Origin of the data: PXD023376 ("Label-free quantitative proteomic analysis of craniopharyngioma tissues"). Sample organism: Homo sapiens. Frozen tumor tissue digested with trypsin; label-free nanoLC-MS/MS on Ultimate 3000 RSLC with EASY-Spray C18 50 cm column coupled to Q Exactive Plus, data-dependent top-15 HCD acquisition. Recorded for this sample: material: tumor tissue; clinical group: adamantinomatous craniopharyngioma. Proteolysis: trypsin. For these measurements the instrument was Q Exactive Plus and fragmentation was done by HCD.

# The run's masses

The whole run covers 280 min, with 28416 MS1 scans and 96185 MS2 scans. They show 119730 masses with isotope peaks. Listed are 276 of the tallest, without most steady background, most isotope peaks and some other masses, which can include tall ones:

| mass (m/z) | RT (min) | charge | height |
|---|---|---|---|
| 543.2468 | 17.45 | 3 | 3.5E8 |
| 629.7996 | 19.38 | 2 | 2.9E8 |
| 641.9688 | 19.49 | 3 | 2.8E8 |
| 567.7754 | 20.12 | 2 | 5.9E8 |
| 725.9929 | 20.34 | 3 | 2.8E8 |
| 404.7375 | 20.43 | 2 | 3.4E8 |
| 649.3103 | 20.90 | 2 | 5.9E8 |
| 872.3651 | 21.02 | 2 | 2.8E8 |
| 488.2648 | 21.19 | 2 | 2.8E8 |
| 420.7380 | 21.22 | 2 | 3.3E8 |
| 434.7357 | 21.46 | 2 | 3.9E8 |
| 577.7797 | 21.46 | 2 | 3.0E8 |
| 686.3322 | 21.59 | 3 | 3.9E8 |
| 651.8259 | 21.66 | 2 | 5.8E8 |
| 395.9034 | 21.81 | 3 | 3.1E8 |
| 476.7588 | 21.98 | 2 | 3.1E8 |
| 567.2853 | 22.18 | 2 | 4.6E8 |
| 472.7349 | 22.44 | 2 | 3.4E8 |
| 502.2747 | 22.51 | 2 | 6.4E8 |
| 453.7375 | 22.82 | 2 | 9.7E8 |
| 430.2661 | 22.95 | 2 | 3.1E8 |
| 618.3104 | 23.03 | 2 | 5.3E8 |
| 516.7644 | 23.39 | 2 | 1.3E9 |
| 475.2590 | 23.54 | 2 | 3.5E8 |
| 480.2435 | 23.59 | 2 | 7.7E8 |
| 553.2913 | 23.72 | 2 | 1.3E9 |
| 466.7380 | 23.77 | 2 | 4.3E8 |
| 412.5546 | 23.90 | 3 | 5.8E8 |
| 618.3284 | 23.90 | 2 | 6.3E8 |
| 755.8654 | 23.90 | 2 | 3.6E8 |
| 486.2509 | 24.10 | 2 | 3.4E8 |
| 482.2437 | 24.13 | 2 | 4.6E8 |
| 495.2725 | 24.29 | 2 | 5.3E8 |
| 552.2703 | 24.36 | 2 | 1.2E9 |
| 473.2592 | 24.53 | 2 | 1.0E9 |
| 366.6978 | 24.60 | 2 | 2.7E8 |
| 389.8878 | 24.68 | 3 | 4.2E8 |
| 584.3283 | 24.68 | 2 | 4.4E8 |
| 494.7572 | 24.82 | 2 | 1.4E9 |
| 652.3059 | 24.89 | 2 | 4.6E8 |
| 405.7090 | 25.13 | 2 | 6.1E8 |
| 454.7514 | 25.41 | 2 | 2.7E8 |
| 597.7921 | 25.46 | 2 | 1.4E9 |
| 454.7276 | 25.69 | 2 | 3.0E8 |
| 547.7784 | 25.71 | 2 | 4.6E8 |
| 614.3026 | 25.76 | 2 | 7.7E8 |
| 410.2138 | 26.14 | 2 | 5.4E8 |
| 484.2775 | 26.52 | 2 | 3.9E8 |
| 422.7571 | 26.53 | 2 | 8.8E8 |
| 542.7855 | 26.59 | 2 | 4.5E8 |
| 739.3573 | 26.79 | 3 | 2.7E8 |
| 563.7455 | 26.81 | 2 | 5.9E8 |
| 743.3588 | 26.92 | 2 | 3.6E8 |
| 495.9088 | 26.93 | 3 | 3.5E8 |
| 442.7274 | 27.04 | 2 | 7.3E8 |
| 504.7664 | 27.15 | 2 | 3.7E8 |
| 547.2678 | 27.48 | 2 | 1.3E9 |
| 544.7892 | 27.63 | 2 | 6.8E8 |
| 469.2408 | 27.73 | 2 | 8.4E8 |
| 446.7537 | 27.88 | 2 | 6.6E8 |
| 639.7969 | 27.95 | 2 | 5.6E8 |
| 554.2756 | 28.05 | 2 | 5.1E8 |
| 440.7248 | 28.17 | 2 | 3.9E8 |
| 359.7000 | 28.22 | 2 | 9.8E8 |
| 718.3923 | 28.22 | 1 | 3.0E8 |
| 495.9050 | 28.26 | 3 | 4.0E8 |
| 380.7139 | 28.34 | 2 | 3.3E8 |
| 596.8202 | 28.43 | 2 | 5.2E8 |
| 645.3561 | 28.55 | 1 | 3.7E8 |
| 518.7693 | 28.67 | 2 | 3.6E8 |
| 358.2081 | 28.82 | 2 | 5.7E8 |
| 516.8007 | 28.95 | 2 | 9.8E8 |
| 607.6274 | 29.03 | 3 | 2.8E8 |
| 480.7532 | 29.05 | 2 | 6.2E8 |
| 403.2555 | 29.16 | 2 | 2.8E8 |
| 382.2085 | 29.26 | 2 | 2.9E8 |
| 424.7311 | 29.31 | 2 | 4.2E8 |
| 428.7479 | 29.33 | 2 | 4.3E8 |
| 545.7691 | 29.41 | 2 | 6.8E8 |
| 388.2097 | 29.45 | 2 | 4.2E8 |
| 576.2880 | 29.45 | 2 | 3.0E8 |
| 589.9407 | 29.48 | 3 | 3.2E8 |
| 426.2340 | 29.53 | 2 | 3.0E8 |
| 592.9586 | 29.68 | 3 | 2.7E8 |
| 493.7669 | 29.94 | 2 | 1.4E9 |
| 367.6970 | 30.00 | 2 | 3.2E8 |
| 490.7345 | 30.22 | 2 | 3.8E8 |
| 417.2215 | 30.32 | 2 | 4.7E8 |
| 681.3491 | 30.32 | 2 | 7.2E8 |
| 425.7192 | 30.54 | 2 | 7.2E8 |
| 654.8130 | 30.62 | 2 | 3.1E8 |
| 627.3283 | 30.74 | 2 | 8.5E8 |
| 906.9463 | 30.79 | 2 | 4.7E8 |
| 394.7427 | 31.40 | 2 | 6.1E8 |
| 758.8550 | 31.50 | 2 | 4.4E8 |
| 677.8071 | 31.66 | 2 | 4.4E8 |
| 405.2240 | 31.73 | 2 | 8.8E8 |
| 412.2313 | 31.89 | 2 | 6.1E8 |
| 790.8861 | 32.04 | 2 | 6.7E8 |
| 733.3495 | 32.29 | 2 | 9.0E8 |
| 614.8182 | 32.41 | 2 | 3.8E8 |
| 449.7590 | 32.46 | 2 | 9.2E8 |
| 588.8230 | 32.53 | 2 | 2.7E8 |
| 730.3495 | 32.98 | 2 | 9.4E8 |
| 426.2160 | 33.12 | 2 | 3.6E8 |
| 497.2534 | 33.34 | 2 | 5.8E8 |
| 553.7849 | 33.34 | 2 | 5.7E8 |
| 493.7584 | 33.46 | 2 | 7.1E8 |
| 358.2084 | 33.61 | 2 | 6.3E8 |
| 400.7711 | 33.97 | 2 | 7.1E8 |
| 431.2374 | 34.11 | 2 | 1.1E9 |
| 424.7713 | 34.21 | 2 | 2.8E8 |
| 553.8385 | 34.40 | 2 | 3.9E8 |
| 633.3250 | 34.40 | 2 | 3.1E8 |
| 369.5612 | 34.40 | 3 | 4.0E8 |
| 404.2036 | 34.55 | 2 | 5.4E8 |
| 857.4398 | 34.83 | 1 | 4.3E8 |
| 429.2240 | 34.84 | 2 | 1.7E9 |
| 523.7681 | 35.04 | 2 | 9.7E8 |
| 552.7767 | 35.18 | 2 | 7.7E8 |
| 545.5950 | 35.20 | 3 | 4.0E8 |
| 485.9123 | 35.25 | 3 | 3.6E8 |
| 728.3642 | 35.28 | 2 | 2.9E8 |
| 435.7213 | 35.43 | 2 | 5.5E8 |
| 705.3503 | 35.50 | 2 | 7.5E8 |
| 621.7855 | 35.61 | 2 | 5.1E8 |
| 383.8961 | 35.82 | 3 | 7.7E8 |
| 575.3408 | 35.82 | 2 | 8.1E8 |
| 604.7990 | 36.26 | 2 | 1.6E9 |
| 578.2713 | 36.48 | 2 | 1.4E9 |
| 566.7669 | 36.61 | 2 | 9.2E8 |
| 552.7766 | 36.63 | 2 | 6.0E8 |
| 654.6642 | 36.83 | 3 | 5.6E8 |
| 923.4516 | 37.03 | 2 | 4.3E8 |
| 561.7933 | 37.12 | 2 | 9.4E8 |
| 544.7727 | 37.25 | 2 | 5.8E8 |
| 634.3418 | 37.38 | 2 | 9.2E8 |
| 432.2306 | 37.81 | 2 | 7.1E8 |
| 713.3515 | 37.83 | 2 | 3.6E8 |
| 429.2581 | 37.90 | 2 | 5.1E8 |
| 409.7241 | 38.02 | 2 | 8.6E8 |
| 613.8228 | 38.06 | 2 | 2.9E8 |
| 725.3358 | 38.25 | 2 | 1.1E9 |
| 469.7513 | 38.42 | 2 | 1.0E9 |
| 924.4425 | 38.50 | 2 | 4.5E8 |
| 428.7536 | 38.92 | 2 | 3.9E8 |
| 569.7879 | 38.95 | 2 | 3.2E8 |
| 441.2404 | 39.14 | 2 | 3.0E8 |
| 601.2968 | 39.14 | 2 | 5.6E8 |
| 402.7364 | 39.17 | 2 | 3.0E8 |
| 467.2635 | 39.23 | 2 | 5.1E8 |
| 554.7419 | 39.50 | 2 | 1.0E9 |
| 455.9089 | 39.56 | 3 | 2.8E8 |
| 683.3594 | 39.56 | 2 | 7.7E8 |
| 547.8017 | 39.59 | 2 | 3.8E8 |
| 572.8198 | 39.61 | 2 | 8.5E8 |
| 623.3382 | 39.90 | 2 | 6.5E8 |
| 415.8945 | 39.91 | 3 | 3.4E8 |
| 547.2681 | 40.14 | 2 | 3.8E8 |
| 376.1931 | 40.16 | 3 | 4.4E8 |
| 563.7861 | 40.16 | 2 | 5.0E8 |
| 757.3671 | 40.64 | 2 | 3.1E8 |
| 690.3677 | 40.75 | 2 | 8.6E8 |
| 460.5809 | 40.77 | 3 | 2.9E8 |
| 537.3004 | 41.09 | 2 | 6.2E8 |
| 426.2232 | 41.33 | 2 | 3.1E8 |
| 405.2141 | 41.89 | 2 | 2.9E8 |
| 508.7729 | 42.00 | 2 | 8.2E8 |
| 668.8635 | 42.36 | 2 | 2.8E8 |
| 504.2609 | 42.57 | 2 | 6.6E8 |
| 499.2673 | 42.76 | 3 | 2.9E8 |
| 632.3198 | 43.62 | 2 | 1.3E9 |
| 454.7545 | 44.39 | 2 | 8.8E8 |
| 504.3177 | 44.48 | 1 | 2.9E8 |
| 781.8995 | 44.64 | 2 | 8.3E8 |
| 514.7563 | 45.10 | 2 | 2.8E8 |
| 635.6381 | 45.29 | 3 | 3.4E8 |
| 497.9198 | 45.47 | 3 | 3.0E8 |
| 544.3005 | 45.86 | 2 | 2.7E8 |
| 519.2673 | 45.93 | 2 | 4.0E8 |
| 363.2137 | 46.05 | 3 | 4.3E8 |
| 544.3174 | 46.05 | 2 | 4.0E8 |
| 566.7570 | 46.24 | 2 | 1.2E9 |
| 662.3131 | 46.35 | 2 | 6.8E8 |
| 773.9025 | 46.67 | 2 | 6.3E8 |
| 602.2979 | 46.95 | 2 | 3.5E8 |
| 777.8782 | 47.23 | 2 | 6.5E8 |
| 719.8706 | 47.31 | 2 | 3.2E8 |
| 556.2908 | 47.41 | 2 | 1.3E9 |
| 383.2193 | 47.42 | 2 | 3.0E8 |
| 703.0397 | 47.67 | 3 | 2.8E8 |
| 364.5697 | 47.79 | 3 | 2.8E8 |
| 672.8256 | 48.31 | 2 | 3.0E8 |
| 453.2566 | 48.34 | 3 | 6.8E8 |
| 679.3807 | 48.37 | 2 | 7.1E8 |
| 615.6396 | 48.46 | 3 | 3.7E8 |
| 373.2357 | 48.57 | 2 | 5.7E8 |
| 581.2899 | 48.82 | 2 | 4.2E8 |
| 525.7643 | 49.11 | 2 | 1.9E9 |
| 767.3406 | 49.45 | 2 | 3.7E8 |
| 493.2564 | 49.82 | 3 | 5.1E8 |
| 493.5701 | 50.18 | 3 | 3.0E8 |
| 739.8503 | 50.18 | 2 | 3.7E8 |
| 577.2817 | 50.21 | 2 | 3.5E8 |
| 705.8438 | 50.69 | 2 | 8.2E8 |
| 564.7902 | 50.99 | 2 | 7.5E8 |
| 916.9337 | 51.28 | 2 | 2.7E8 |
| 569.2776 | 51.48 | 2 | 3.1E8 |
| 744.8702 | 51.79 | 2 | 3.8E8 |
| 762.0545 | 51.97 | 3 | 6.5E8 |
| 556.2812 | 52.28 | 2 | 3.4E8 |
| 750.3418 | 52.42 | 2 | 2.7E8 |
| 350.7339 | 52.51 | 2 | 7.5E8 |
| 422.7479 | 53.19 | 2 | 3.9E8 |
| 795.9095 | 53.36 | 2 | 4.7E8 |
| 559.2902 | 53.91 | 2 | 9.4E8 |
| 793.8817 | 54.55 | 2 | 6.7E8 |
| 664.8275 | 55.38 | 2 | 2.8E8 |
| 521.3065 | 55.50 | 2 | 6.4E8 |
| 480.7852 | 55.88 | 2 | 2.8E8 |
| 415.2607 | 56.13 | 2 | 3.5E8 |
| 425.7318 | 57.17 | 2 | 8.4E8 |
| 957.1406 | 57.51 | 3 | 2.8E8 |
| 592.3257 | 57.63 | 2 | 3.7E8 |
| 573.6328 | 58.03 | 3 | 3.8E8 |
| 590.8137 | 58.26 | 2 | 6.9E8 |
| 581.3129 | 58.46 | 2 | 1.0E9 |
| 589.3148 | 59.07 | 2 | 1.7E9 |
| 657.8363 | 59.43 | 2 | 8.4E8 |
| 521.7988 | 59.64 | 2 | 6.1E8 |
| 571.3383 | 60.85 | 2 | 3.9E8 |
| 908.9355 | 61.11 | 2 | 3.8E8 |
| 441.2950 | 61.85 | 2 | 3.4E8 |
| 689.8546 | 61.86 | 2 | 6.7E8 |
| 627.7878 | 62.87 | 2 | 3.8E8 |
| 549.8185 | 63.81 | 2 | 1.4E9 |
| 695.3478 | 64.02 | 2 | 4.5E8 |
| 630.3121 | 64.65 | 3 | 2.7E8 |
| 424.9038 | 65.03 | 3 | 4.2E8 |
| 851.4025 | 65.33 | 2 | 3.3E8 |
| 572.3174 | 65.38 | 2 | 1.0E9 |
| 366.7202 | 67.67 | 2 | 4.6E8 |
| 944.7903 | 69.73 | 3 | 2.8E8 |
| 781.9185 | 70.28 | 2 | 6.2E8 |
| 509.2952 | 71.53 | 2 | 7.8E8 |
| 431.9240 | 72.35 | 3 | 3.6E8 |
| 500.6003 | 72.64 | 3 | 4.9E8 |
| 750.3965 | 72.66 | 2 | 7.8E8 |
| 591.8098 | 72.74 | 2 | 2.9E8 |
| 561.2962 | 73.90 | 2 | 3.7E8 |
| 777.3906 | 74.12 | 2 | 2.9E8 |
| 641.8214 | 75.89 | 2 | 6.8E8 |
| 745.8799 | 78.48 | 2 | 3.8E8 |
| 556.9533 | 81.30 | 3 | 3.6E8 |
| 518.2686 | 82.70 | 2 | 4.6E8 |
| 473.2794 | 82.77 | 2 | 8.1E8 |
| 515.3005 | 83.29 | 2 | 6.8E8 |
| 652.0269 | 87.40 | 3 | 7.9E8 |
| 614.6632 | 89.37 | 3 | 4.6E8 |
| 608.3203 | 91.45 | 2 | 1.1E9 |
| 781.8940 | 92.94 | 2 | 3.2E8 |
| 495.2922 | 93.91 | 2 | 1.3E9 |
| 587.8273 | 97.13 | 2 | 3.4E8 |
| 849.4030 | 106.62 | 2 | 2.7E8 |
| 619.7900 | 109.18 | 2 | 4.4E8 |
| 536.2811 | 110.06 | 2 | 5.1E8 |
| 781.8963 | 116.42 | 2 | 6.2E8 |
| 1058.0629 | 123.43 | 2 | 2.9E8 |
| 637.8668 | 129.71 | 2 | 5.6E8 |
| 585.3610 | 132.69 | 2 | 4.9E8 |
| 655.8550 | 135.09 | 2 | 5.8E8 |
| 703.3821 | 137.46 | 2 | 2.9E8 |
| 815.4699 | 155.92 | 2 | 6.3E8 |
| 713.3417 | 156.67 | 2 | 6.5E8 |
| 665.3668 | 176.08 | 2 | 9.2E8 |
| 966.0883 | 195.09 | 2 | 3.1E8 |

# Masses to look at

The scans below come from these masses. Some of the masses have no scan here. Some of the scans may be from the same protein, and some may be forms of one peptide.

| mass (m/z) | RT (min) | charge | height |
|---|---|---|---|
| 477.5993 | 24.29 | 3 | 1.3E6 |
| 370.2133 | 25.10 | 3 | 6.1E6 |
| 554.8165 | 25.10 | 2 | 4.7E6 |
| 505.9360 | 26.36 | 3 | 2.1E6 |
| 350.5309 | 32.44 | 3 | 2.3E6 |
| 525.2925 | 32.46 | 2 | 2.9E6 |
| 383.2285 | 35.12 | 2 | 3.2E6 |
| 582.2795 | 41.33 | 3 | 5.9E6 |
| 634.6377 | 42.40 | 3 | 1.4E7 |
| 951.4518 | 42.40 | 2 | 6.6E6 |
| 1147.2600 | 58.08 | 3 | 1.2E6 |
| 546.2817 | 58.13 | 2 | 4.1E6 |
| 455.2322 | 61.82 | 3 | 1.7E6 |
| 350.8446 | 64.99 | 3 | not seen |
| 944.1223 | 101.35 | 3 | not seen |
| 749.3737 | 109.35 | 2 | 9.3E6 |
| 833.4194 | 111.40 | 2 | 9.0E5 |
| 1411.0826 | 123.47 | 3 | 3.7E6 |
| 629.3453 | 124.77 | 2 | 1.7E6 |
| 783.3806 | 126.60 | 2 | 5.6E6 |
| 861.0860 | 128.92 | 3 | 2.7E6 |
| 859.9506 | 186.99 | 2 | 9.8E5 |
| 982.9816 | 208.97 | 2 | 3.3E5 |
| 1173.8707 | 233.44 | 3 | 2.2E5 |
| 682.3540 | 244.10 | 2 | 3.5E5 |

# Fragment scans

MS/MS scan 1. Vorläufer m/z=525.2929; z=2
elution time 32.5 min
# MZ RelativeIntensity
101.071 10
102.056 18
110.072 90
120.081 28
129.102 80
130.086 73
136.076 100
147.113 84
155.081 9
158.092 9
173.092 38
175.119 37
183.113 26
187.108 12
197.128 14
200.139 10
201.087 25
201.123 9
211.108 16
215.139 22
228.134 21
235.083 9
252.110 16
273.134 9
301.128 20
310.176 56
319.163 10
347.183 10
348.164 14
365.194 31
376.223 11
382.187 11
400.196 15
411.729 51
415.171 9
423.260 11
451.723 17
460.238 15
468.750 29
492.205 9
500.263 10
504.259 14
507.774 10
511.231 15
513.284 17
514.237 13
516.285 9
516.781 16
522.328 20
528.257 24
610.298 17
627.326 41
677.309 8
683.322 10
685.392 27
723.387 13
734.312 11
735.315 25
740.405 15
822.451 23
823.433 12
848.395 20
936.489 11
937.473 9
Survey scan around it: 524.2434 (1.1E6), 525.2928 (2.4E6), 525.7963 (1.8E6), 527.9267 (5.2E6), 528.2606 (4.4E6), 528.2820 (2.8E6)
Best match: LNHYVLYK (secure, 99%)
Assigned peaks: 110.072: immonium H | 129.102: y1-H2O | 130.086: y1-NH3 | 136.076: immonium Y | 147.113: y1 | 200.139: a2 | 211.108: b2-NH3 | 228.134: b2 | 252.110: internal NH | 273.134: internal HY-CO | 301.128: internal HY | 310.176: y2 | 347.183: b3-H2O | 348.164: b3-NH3 | 365.194: b3 | 376.223: internal YVL | 400.196: internal HYV | 411.729: y6++ | 415.171: internal NHY | 423.260: y3 | 460.238: y7-NH3++ | 468.750: y7++ | 500.263: a4 | 511.231: b4-NH3 | 513.284: internal HYVL | 514.237: internal NHYV | 516.285: prec-H2O++ | 516.781: prec-NH3++ | 522.328: y4 | 528.257: b4 | 610.298: b5-NH3 | 627.326: b5 | 685.392: y5 | 723.387: b6-NH3 | 740.405: b6 | 822.451: y6 | 936.489: y7

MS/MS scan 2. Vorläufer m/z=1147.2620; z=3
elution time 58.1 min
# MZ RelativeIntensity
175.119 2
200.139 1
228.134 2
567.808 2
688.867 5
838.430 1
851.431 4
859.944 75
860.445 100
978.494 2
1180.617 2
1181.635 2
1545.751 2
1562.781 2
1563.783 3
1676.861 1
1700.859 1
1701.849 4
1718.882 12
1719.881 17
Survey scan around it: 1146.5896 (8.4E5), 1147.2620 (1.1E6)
Best match: ARYSSQLANLQSLLSSLEAQLMQIRSNMER at M+2 (uncertain, 45%)
Assigned peaks: 175.119: y1 | 200.139: internal NL-CO | 228.134: internal NL | 851.431: y14-NH3++ | 859.944: y14++ | 860.445: b16++ | 1700.859: y14-H2O | 1701.849: y14-NH3 | 1718.882: y14 | 1719.881: b16

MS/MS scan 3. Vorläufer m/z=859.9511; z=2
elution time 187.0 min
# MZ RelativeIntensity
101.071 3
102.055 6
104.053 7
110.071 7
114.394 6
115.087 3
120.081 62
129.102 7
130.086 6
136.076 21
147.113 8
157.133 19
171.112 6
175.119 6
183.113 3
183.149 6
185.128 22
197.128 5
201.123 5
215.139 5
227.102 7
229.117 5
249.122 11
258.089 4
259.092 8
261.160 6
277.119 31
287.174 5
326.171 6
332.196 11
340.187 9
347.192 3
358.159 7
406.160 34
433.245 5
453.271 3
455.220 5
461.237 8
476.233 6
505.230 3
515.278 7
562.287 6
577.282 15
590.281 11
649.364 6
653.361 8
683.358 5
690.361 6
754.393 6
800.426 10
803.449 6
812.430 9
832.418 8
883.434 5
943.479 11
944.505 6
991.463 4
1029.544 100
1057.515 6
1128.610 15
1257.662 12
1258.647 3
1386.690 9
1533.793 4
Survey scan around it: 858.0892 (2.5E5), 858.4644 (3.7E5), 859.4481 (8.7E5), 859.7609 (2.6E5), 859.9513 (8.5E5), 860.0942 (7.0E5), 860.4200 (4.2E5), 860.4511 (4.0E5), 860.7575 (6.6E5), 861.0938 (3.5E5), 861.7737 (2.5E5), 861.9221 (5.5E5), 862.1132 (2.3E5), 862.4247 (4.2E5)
Best match: ALFEEVPELLTEAEK at M+1 (probable, 90%)
Assigned peaks: 102.055: immonium E | 120.081: immonium F | 129.102: y1-H2O | 130.086: y1-NH3 | 147.113: y1 | 157.133: a2 | 185.128: b2 | 197.128: internal VP | 201.123: internal EV-CO | 215.139: internal LT | 227.102: internal PE | 229.117: internal EV | 249.122: internal FE-CO | 259.092: internal EE | 261.160: internal LF | 277.119: internal FE | 326.171: internal EVP | 332.196: b3 | 340.187: internal PEL | 347.192: y3 | 358.159: internal EEV | 406.160: internal FEE | 433.245: a4 | 453.271: internal PELL | 461.237: b4 | 476.233: y4 | 505.230: internal FEEV | 515.278: y9++ | 562.287: a5 | 577.282: y5 | 590.281: b5 | 683.358: internal PELLTE | 690.361: y6 | 803.449: y7 | 1029.544: y9 | 1128.610: y10 | 1257.662: y11 | 1386.690: y12

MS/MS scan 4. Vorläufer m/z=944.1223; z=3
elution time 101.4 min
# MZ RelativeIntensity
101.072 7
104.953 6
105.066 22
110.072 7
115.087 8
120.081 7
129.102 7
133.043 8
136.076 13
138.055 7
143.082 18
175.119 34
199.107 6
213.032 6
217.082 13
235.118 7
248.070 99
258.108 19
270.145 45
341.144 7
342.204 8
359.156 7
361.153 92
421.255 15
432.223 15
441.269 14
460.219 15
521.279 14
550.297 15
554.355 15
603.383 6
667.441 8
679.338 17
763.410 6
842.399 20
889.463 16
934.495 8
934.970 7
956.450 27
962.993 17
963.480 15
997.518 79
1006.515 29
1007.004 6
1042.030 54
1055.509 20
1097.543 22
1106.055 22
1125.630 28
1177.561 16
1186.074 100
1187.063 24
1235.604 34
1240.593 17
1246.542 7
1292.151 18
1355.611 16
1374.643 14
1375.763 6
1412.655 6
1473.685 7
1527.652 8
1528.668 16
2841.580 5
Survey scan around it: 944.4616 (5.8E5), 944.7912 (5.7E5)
Best match: SC[+57.0215]LVC[+57.0215]QASFC[+57.0215]ELHLKPHLEGAAFR (secure, 99%)
Assigned peaks: 101.072: immonium Q | 110.072: immonium H | 115.087: internal AA-CO | 120.081: immonium F | 133.043: immonium C(cam) | 143.082: internal AA | 175.119: y1 | 235.118: internal PH | 248.070: b2 | 258.108: internal EGA | 361.153: b3 | 460.219: b4 | 521.279: y5 | 763.410: y7 | 889.463: y15++ | 962.993: y16++ | 997.518: y9 | 1006.515: y17++ | 1042.030: y18++ | 1097.543: y19-NH3++ | 1106.055: y19++ | 1125.630: y10 | 1177.561: y20-NH3++ | 1186.074: y20++ | 1235.604: y21++ | 1292.151: y22++ | 1375.763: y12

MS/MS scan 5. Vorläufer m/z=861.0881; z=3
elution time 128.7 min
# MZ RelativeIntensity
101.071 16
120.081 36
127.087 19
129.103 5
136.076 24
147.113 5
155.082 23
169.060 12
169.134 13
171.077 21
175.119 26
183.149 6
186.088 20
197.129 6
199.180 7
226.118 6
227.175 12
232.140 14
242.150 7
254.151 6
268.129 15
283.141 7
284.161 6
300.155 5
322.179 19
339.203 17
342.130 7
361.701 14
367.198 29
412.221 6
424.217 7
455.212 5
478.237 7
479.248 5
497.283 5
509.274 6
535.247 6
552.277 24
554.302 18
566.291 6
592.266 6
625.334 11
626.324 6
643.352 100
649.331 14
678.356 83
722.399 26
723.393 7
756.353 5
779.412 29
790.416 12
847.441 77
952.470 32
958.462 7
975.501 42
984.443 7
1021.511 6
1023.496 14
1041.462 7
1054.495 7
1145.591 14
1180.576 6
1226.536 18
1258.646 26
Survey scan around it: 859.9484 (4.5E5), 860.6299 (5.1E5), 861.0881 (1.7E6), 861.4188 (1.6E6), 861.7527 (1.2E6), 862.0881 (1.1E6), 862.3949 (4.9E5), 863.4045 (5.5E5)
Best match: none found

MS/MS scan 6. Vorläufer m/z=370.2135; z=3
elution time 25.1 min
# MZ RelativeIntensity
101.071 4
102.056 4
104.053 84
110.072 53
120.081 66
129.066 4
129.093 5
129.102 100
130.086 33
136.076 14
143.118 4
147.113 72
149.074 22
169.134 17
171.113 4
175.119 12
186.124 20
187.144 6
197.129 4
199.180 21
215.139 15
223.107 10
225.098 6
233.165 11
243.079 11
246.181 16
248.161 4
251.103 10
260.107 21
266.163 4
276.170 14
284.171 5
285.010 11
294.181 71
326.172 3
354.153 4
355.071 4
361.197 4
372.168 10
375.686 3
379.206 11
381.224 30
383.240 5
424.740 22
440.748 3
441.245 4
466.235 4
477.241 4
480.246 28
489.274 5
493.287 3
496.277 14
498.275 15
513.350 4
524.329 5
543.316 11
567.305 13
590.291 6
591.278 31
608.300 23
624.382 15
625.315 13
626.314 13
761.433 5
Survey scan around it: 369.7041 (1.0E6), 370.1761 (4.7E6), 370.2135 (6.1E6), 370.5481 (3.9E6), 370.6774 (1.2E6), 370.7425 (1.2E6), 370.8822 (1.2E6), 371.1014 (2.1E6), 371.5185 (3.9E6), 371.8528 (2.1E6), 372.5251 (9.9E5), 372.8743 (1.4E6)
Best match: IFSHLQHVK (secure, 99%)
Assigned peaks: 101.071: immonium Q | 110.072: immonium H | 120.081: immonium F | 129.102: y1-H2O | 130.086: y1-NH3 | 147.113: y1 | 233.165: a2 | 246.181: y2 | 354.153: internal FSH-H2O | 372.168: internal FSH | 379.206: internal HLQ | 381.224: y6++ | 383.240: y3 | 424.740: y7++ | 493.287: y4-H2O | 498.275: y8++ | 624.382: y5

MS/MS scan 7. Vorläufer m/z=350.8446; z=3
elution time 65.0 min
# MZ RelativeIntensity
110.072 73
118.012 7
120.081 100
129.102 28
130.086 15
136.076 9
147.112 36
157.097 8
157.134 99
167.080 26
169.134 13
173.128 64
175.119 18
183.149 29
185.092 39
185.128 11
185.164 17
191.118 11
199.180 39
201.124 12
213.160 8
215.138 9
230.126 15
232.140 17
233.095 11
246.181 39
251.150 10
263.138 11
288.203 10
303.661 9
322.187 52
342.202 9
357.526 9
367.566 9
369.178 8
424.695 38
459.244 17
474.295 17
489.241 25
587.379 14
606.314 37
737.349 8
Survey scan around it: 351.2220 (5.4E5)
Best match: AIEMFHFR (secure, 99%)
Assigned peaks: 110.072: immonium H | 120.081: immonium F | 157.134: a2 | 175.119: y1 | 185.128: b2 | 230.126: y3++ | 303.661: y4++ | 322.187: y2 | 369.178: y5++ | 424.695: y6-H2O++ | 459.244: y3 | 606.314: y4 | 737.349: y5

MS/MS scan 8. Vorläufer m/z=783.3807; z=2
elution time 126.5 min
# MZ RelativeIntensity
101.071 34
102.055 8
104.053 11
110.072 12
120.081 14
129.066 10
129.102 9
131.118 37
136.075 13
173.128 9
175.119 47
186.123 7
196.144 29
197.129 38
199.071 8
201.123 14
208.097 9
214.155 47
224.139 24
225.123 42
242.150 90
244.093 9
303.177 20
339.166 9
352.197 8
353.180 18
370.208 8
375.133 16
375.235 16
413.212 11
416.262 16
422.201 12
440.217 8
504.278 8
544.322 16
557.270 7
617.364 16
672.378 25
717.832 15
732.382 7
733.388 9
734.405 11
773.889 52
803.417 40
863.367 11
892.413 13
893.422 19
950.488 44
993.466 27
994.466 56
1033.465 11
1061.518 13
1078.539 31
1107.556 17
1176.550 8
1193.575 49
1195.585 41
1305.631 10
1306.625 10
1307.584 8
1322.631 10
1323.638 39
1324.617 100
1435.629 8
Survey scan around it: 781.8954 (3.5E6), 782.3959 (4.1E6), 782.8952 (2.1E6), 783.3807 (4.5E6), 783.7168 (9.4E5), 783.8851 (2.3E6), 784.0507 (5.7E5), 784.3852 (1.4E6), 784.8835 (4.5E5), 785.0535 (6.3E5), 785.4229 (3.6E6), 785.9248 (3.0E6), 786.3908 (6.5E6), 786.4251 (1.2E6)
Best match: IQMDQFMQQLQR (secure, 99%)
Assigned peaks: 101.071: immonium Q | 104.053: immonium M | 120.081: immonium F | 175.119: y1 | 214.155: a2 | 224.139: b2-H2O | 225.123: b2-NH3 | 242.150: b2 | 244.093: internal DQ | 303.177: y2 | 375.133: internal QMD | 416.262: y3 | 544.322: y4 | 672.378: y5 | 717.832: y11-H2O++ | 803.417: y6 | 950.488: y7 | 1061.518: y8-NH3 | 1078.539: y8 | 1176.550: y9-NH3 | 1193.575: y9 | 1307.584: y10-NH3 | 1324.617: y10
Likely co-fragmented peptide: QLQSLTC[+57.0215]DLESLR (2+, m/z 781.90): 370.208: b3 | 375.235: y3 | 504.278: y4 | 617.364: y5 | 892.413: y7 | 993.466: y8

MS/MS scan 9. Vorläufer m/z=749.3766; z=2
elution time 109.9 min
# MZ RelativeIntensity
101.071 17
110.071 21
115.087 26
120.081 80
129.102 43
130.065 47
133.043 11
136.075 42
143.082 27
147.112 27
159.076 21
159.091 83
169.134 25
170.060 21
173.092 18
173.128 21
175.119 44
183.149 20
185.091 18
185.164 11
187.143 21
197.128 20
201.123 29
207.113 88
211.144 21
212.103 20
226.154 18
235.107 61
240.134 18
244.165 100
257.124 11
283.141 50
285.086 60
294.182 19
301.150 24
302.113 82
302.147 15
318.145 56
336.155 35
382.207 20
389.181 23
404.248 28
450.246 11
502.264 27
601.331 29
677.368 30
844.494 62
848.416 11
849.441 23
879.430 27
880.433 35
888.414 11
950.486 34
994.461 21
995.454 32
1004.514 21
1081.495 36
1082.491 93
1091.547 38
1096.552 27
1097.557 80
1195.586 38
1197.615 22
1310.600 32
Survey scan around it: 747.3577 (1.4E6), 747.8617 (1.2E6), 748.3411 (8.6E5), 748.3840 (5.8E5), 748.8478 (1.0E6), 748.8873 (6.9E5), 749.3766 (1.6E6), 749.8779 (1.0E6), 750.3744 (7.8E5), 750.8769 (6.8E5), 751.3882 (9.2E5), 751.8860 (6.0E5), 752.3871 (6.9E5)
Best match: SFTASC[+57.0215]PVSAFVPK (secure, 99%)
Assigned peaks: 120.081: immonium F | 129.102: y1-H2O | 133.043: immonium C(cam) | 147.112: y1 | 207.113: a2 | 226.154: y2-H2O | 235.107: b2 | 244.165: y2 | 318.145: b3-H2O | 336.155: b3 | 389.181: b4-H2O | 502.264: internal PVSAF | 601.331: internal PVSAFV | 844.494: y8 | 1004.514: y9 | 1091.547: y10
Likely co-fragmented peptide: WDISDSDVQQFR (2+, m/z 748.34): 175.119: y1 | 302.113: b2 | 450.246: y3 | 677.368: y5 | 879.430: y7 | 994.461: y8 | 1081.495: y9

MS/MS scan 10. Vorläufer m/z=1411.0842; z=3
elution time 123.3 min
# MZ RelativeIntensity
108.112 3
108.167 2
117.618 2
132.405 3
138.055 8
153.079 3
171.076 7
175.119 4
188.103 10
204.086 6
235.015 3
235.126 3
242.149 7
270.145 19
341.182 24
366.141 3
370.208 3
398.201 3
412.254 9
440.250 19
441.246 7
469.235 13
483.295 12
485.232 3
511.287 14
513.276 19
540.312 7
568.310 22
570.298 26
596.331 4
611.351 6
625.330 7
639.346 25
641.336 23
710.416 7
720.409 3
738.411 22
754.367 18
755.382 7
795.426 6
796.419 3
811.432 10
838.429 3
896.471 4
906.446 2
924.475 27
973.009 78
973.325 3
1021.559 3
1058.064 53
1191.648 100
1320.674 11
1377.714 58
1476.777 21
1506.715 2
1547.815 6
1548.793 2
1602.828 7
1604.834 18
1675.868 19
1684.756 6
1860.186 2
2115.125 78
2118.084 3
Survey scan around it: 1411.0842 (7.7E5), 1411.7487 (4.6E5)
Best match: unidentified

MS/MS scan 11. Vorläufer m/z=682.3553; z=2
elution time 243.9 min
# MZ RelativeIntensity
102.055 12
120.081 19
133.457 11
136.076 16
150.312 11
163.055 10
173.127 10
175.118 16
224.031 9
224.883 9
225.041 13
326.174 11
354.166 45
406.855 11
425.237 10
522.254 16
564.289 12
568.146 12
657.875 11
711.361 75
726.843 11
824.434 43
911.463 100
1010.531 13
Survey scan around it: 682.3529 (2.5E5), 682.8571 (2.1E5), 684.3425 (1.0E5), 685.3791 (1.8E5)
Best match: [-17.0265]-QEIVSLFNAFGR (secure, 99%)
Assigned peaks: 102.055: immonium E | 120.081: immonium F | 175.118: y1 | 326.174: a3 | 354.166: b3 | 522.254: b5-H2O | 564.289: y5 | 711.361: y6 | 824.434: y7 | 911.463: y8 | 1010.531: y9

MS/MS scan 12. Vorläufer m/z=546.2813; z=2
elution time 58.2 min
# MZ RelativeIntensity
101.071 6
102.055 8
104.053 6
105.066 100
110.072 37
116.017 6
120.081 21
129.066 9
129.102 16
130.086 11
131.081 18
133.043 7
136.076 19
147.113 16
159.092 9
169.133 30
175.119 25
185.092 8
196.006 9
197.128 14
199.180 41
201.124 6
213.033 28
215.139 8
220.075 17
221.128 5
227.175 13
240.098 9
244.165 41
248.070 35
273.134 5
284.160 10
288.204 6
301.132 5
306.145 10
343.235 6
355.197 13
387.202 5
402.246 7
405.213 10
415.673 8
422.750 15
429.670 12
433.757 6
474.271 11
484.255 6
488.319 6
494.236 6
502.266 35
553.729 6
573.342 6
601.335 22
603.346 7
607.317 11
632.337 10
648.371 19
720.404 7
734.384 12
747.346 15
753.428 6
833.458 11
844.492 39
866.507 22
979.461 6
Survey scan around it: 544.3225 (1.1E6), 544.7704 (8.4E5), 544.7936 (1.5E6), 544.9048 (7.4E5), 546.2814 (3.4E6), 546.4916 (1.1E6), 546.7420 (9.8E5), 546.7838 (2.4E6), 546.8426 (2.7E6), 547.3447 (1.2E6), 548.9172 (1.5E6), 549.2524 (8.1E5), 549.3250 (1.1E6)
Compared with scan 9, the neutral mass is about 406.19 Da lighter. Recurring here: that scan's y1, y2 and y8.
Best match: SC[+57.0215]PVSAFVPK (secure, 99%)
Assigned peaks: 120.081: immonium F | 129.102: y1-H2O | 130.086: y1-NH3 | 133.043: immonium C(cam) | 147.113: y1 | 220.075: a2 | 244.165: y2 | 248.070: b2 | 284.160: internal PVS | 306.145: internal SAF | 343.235: y3 | 355.197: internal PVSA | 405.213: internal VSAF | 422.750: y8++ | 502.266: internal PVSAF | 601.335: internal PVSAFV | 648.371: y6 | 844.492: y8

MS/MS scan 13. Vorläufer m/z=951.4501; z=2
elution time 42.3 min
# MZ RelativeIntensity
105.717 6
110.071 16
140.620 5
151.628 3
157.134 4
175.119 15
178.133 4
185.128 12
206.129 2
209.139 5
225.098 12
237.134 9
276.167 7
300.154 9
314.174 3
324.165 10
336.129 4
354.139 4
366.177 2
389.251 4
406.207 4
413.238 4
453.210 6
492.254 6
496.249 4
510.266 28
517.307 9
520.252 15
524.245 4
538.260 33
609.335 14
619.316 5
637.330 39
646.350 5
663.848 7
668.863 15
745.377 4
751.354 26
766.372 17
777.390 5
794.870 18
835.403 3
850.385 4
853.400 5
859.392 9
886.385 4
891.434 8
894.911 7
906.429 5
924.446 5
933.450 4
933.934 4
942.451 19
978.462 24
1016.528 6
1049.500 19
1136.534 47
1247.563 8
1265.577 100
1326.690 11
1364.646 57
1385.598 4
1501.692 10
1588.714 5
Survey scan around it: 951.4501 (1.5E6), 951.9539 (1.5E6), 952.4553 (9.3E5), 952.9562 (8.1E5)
Best match: LAESHVESASNMEQLTR (probable, 90%)
Assigned peaks: 110.071: immonium H | 157.134: a2 | 175.119: y1 | 185.128: b2 | 209.139: internal HV-CO | 225.098: internal SH | 237.134: internal HV | 276.167: y2 | 314.174: b3 | 324.165: internal SHV | 336.129: internal ESH-H2O | 354.139: internal ESH | 366.177: internal HVE | 389.251: y3 | 453.210: internal ESHV | 510.266: a5 | 517.307: y4 | 520.252: b5-H2O | 538.260: b5 | 609.335: a6 | 619.316: b6-H2O | 637.330: b6 | 646.350: y5 | 751.354: y13++ | 766.372: b7 | 777.390: y6 | 794.870: y14++ | 850.385: y15-H2O++ | 853.400: b8 | 859.392: y15++ | 891.434: y7 | 894.911: y16++ | 906.429: b9-H2O | 924.446: b9 | 942.451: prec-H2O++ | 978.462: y8 | 1049.500: y9 | 1136.534: y10 | 1247.563: y11-H2O | 1265.577: y11 | 1364.646: y12 | 1385.598: b13 | 1501.692: y13

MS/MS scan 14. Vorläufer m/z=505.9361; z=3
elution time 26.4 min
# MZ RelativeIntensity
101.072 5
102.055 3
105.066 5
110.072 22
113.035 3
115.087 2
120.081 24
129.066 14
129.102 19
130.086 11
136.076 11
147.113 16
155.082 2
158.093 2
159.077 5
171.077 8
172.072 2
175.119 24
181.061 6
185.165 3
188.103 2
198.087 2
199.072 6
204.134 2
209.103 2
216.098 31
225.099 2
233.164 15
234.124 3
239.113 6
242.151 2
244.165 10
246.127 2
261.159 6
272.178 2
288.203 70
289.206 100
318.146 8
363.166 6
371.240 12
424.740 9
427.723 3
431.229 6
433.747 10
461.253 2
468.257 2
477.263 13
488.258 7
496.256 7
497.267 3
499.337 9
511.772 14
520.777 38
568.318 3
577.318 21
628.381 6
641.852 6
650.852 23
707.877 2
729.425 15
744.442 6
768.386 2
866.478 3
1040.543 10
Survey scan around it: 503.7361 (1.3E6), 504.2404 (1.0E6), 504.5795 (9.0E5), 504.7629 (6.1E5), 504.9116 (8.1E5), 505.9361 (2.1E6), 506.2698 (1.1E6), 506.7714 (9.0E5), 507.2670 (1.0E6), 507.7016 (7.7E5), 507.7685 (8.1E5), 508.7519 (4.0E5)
Best match: TNFISSHTEKPVR (secure, 99%)
Assigned peaks: 102.055: immonium E | 110.072: immonium H | 120.081: immonium F | 158.093: y1-NH3 | 175.119: y1 | 188.103: a2 | 198.087: b2-H2O | 199.072: b2-NH3 | 216.098: b2 | 225.099: internal SH | 233.164: internal FI-CO | 239.113: internal HT | 261.159: internal FI | 363.166: b3 | 371.240: y3 | 424.740: y7-H2O++ | 433.747: y7++ | 468.257: y8-H2O++ | 477.263: y8++ | 499.337: y4 | 511.772: y9-H2O++ | 520.777: y9++ | 568.318: y10-H2O++ | 577.318: y10++ | 628.381: y5 | 641.852: y11-H2O++ | 650.852: y11++ | 707.877: y12++ | 729.425: y6 | 866.478: y7 | 1040.543: y9

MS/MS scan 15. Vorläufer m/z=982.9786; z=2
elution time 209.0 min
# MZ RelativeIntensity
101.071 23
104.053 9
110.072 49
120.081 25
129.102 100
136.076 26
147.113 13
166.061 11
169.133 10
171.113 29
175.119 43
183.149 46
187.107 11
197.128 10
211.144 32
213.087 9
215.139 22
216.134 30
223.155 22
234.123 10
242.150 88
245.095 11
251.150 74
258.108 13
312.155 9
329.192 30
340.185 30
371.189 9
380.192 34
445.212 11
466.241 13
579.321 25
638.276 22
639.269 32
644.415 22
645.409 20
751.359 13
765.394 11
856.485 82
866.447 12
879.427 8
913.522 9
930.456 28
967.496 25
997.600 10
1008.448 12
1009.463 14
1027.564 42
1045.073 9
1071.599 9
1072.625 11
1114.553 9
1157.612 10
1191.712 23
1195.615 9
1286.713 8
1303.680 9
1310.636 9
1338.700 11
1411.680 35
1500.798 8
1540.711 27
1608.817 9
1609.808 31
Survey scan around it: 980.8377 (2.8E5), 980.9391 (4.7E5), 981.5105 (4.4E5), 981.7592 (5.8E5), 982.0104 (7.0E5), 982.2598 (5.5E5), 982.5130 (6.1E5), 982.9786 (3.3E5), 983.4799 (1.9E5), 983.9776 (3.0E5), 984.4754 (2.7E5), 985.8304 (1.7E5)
Best match: DVPLETDDLTTWLYQR (probable, 90%)
Assigned peaks: 101.071: immonium Q | 136.076: immonium Y | 175.119: y1 | 187.107: a2 | 312.155: b3 | 466.241: y3 | 579.321: y4 | 765.394: y5 | 866.447: y6 | 967.496: y7 | 1195.615: y9 | 1310.636: y10 | 1411.680: y11 | 1540.711: y12

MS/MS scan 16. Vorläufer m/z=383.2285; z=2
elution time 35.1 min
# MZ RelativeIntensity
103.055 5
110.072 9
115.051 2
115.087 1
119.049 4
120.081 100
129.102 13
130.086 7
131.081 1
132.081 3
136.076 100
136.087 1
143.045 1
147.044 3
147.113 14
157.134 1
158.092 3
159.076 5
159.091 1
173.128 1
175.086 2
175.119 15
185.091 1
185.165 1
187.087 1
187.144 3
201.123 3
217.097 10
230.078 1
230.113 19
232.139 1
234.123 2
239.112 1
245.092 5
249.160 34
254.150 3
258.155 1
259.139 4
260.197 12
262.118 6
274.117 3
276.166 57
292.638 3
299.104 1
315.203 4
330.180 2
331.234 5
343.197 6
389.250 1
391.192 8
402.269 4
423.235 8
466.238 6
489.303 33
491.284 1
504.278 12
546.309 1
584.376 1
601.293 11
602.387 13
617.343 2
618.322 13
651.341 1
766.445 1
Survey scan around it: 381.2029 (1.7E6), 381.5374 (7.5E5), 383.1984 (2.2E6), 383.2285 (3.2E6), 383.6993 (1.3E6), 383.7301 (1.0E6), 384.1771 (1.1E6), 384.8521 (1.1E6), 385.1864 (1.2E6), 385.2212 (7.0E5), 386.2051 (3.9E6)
Best match: YLSAALK (secure, 99%)
Assigned peaks: 129.102: y1-H2O | 130.086: y1-NH3 | 136.076: immonium Y | 147.113: y1 | 230.113: internal SAA | 249.160: a2 | 260.197: y2 | 331.234: y3 | 343.197: internal LSAA | 402.269: y4 | 489.303: y5 | 584.376: y6-H2O | 602.387: y6

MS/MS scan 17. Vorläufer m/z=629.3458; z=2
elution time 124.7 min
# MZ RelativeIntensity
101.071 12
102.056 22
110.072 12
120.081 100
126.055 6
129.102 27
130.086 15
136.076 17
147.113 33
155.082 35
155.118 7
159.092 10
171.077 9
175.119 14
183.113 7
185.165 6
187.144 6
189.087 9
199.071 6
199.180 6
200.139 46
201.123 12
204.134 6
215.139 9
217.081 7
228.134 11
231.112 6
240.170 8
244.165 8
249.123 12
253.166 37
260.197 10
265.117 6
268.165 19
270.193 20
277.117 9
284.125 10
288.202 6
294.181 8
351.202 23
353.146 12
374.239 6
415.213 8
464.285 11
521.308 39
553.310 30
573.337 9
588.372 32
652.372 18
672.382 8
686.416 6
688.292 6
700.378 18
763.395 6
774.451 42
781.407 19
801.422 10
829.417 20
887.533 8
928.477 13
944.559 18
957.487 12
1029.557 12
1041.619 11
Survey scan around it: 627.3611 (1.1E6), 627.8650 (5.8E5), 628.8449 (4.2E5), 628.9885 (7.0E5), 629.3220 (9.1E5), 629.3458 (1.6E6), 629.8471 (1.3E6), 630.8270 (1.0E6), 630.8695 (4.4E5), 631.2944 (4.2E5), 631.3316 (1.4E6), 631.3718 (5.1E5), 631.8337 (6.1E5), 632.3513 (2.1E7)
Best match: ESPGLWGASILK (secure, 99%)
Assigned peaks: 102.056: a1 | 129.102: y1-H2O | 130.086: y1-NH3 | 147.113: y1 | 159.092: immonium W | 189.087: a2 | 199.071: b2-H2O | 217.081: b2 | 260.197: y2 | 268.165: internal PGL | 353.146: b4-H2O | 521.308: y10++ | 588.372: y6 | 774.451: y7 | 887.533: y8 | 944.559: y9 | 1041.619: y10
Likely co-fragmented peptide: IRPGEFEQFESTIGFK (3+, m/z 628.99): 270.193: b2 | 294.181: y2 | 351.202: y3 | 464.285: y4 | 553.310: b5 | 700.378: b6 | 781.407: y7 | 829.417: b7 | 928.477: y8

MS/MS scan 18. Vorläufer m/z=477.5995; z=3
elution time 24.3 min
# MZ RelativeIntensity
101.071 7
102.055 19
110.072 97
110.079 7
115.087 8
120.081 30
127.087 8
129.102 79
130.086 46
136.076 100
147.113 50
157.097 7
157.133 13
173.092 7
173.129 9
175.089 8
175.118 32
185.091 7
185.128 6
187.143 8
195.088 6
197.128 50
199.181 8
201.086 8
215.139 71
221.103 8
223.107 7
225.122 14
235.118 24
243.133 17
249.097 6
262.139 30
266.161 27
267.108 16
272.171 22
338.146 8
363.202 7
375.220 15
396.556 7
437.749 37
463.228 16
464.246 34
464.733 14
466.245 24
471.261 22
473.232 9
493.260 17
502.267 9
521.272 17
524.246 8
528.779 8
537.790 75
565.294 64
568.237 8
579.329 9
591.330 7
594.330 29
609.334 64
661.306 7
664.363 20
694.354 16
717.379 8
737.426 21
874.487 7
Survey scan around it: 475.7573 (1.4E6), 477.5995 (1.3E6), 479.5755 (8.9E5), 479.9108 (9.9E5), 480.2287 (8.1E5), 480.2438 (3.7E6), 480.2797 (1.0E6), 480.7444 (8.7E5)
Best match: ELIAEHKPHIDK at M+1 (probable, 90%)
Assigned peaks: 102.055: a1 | 110.072: immonium H | 129.102: y1-H2O | 130.086: y1-NH3 | 147.113: y1 | 157.133: internal IA-CO | 173.092: internal AE-CO | 185.128: internal IA | 201.086: internal AE | 215.139: a2 | 225.122: b2-H2O | 235.118: internal PH | 243.133: b2 | 249.097: internal EH-H2O | 262.139: y2 | 266.161: internal HK | 267.108: internal EH | 338.146: internal AEH | 375.220: y3 | 396.556: y10+++ | 437.749: y7++ | 463.228: internal PHID | 471.261: prec-H2O+++ | 493.260: y8-H2O++ | 502.267: y8++ | 528.779: y9-H2O++ | 537.790: y9++ | 591.330: y5-H2O | 594.330: y10++ | 609.334: y5 | 737.426: y6 | 874.487: y7

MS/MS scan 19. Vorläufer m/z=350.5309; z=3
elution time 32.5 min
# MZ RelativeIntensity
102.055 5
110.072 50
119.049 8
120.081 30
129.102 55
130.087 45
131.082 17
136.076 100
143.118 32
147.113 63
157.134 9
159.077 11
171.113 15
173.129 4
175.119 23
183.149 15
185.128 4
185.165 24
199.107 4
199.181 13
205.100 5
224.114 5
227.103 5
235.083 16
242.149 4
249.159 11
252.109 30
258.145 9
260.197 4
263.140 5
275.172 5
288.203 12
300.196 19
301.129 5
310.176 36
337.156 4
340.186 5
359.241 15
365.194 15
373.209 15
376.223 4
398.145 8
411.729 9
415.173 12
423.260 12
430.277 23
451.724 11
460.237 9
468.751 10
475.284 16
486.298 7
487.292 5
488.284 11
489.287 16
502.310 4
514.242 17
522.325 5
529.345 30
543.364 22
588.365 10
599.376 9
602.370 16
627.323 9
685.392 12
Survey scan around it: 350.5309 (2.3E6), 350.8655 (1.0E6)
The same neutral mass as scan 1, at another charge and at about the same time. Recurring here: scan 1's b5, y1, y2, y3, y4, y5, y6++ and y7++.
Best match: LNHYVLYK (secure, 99%)
Assigned peaks: 110.072: immonium H | 129.102: y1-H2O | 130.087: y1-NH3 | 136.076: immonium Y | 147.113: y1 | 310.176: y2 | 365.194: b3 | 376.223: internal YVL | 411.729: y6++ | 415.173: internal NHY | 423.260: y3 | 460.237: y7-NH3++ | 468.751: y7++ | 514.242: internal NHYV | 522.325: y4 | 627.323: b5 | 685.392: y5

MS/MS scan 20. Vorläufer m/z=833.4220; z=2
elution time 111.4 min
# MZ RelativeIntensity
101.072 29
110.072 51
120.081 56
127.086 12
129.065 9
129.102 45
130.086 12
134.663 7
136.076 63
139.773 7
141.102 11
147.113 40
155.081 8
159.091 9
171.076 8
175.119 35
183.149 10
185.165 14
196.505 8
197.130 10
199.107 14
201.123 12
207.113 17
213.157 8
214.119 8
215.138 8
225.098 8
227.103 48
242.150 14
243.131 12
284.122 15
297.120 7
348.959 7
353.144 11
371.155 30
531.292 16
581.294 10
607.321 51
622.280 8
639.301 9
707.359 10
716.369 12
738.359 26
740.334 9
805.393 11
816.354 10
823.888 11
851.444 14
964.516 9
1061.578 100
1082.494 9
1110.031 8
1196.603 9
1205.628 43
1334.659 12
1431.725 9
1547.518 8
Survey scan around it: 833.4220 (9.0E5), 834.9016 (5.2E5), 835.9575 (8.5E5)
Best match: YAPEGSPILMPAYTR (secure, 99%)
Assigned peaks: 136.076: immonium Y | 175.119: y1 | 207.113: a2 | 284.122: internal PEG | 371.155: internal PEGS | 531.292: y9++ | 581.294: internal PEGSPI | 607.321: y5 | 707.359: y13-H2O++ | 716.369: y13++ | 738.359: y6 | 851.444: y7 | 964.516: y8 | 1061.578: y9 | 1205.628: y11 | 1334.659: y12 | 1431.725: y13

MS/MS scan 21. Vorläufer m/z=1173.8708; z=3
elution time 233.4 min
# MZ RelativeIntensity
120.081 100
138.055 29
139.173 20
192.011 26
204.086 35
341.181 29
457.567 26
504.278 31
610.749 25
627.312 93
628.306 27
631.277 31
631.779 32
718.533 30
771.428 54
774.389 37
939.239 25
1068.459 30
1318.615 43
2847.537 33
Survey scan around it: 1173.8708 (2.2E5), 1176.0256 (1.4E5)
Best match: RDEDAENLGNFVM[+15.9949]FPANGNIDLMYFPYYGK at M+3 (outside chance, 25%) or RDEDAENLGNFVMFPANGNIDLM[+15.9949]YFPYYGK at M+3 (outside chance, 15%) or RDEDAENLGNFVMFP[+15.9949]ANGNIDLMYFPYYGK at M+3 (outside chance, 10%) or RDEDAENLGNFVM[+15.9949]FPAN[+0.9840]GNIDLMYFPYYGK at M+2 (outside chance, 5%)
Assigned peaks for the first candidate: 120.081: immonium F | 627.312: y5 | 631.277: b11++ | 631.779: b11++ M+1 | 774.389: y6

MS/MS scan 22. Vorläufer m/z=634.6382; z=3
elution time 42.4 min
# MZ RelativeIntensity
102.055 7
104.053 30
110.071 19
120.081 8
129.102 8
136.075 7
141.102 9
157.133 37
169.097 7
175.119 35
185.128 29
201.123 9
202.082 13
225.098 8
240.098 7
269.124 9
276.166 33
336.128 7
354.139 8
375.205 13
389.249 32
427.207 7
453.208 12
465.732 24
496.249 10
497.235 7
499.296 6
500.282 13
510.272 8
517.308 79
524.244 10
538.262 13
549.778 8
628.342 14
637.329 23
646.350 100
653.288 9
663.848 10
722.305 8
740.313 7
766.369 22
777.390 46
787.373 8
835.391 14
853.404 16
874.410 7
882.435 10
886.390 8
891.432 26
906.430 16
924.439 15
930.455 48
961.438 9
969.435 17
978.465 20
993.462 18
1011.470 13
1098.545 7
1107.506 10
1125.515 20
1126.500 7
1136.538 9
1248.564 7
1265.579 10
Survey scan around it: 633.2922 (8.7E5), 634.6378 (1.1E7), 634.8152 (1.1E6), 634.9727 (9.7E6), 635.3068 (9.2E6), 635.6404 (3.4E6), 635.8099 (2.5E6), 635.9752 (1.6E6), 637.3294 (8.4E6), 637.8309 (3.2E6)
The same neutral mass as scan 13, at another charge and at about the same time. Recurring here: that scan's y3, y4, y5, y6, y7, y8, y10 and y11.
Best match: LAESHVESASNMEQLTR (secure, 99%)
Assigned peaks: 102.055: immonium E | 104.053: immonium M | 110.071: immonium H | 157.133: a2 | 175.119: y1 | 185.128: b2 | 202.082: internal SN | 225.098: internal SH | 276.166: y2 | 336.128: internal ESH-H2O | 354.139: internal ESH | 389.249: y3 | 427.207: b8++ | 453.208: internal ESHV | 497.235: b10-H2O++ | 499.296: y4-H2O | 500.282: y4-NH3 | 517.308: y4 | 538.262: b5 | 628.342: y5-H2O | 637.329: b6 | 646.350: y5 | 766.369: b7 | 777.390: y6 | 835.391: b8-H2O | 853.404: b8 | 874.410: y7-NH3 | 886.390: y16-NH3++ | 891.432: y7 | 906.430: b9-H2O | 924.439: b9 | 961.438: y8-NH3 | 978.465: y8 | 993.462: b10-H2O | 1011.470: b10 | 1107.506: b11-H2O | 1125.515: b11 | 1136.538: y10 | 1265.579: y11

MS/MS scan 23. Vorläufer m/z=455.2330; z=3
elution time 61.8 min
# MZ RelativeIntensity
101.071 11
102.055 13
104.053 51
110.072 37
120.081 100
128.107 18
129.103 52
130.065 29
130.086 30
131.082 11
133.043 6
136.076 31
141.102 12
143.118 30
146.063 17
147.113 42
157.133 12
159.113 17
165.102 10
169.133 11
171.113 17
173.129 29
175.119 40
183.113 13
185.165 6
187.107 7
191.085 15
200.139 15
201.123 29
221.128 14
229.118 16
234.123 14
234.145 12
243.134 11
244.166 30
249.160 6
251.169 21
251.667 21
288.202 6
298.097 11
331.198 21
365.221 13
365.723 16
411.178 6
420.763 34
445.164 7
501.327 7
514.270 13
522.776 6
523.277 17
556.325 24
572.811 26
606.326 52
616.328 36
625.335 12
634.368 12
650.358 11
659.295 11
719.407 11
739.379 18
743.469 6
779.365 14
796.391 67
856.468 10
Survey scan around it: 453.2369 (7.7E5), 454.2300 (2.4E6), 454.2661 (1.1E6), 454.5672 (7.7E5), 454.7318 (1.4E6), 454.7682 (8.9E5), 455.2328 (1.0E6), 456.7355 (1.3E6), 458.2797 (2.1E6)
Best match: VTFC[+57.0215]HLPFQSK (secure, 99%)
Assigned peaks: 101.071: immonium Q | 110.072: immonium H | 120.081: immonium F | 129.103: y1-H2O | 130.086: y1-NH3 | 133.043: immonium C(cam) | 147.113: y1 | 173.129: a2 | 183.113: b2-H2O | 201.123: b2 | 234.145: y2 | 411.178: internal C[+57.0215]HL | 445.164: internal FC[+57.0215]H | 606.326: y5 | 719.407: y6 | 856.468: y7

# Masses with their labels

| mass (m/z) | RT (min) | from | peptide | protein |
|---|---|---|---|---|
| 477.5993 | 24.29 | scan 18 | ELIAEHKPHIDK at M+1 | - |
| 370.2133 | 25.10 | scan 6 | IFSHLQHVK | CA12 |
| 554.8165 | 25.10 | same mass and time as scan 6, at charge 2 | IFSHLQHVK | CA12 |
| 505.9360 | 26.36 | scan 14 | TNFISSHTEKPVR | ASCC3 |
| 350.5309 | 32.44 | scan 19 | LNHYVLYK | PSMD3 |
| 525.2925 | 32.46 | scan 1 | LNHYVLYK | PSMD3 |
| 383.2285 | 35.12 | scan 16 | YLSAALK | BAIAP2 |
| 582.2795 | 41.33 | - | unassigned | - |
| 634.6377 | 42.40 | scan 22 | LAESHVESASNMEQLTR | LAMC2 |
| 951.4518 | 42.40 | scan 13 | LAESHVESASNMEQLTR | LAMC2 |
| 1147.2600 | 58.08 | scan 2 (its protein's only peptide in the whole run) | ARYSSQLANLQSLLSSLEAQLMQIRSNMER at M+2 (only a guess) | KRT20 (or a close relative), if the peptide is right (rests on one peptide) |
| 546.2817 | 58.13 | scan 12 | SC[+57.0215]PVSAFVPK | FAHD1 |
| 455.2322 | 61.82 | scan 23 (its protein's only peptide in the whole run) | VTFC[+57.0215]HLPFQSK | STXBP5 (rests on one peptide) |
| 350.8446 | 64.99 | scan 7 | AIEMFHFR | ACOT11 |
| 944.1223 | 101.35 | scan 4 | SC[+57.0215]LVC[+57.0215]QASFC[+57.0215]ELHLKPHLEGAAFR | TRIM29 |
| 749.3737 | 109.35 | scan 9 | SFTASC[+57.0215]PVSAFVPK | FAHD1 |
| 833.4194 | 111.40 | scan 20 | YAPEGSPILMPAYTR | FAHD1 |
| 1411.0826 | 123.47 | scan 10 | unassigned | - |
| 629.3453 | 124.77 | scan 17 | ESPGLWGASILK | AHNAK2 |
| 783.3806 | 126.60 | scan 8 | IQMDQFMQQLQR | LAMC2 |
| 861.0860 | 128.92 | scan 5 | unassigned | - |
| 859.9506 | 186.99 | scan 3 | ALFEEVPELLTEAEK at M+1 | - |
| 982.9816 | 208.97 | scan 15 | DVPLETDDLTTWLYQR | LPGAT1 |
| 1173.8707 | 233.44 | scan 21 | RDEDAENLGNFVM[+15.9949]FPANGNIDLMYFPYYGK at M+3 (only a guess) | ATP1B2, if the peptide is right |
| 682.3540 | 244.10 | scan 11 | [-17.0265]-QEIVSLFNAFGR | ERO1A |

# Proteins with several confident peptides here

- Scans 8, 13 and 22: 2 peptides of Laminin subunit gamma-2 (LAMC2, Q13753). These scans cover residues 618-629 and 764-780 of its 1193 residues.
- Scans 9, 12 and 20: 3 peptides of Oxaloacetate tautomerase FAHD1, mitochondrial (FAHD1, Q6P587). These scans cover residues 49-63 and 121-134 of its 221 residues.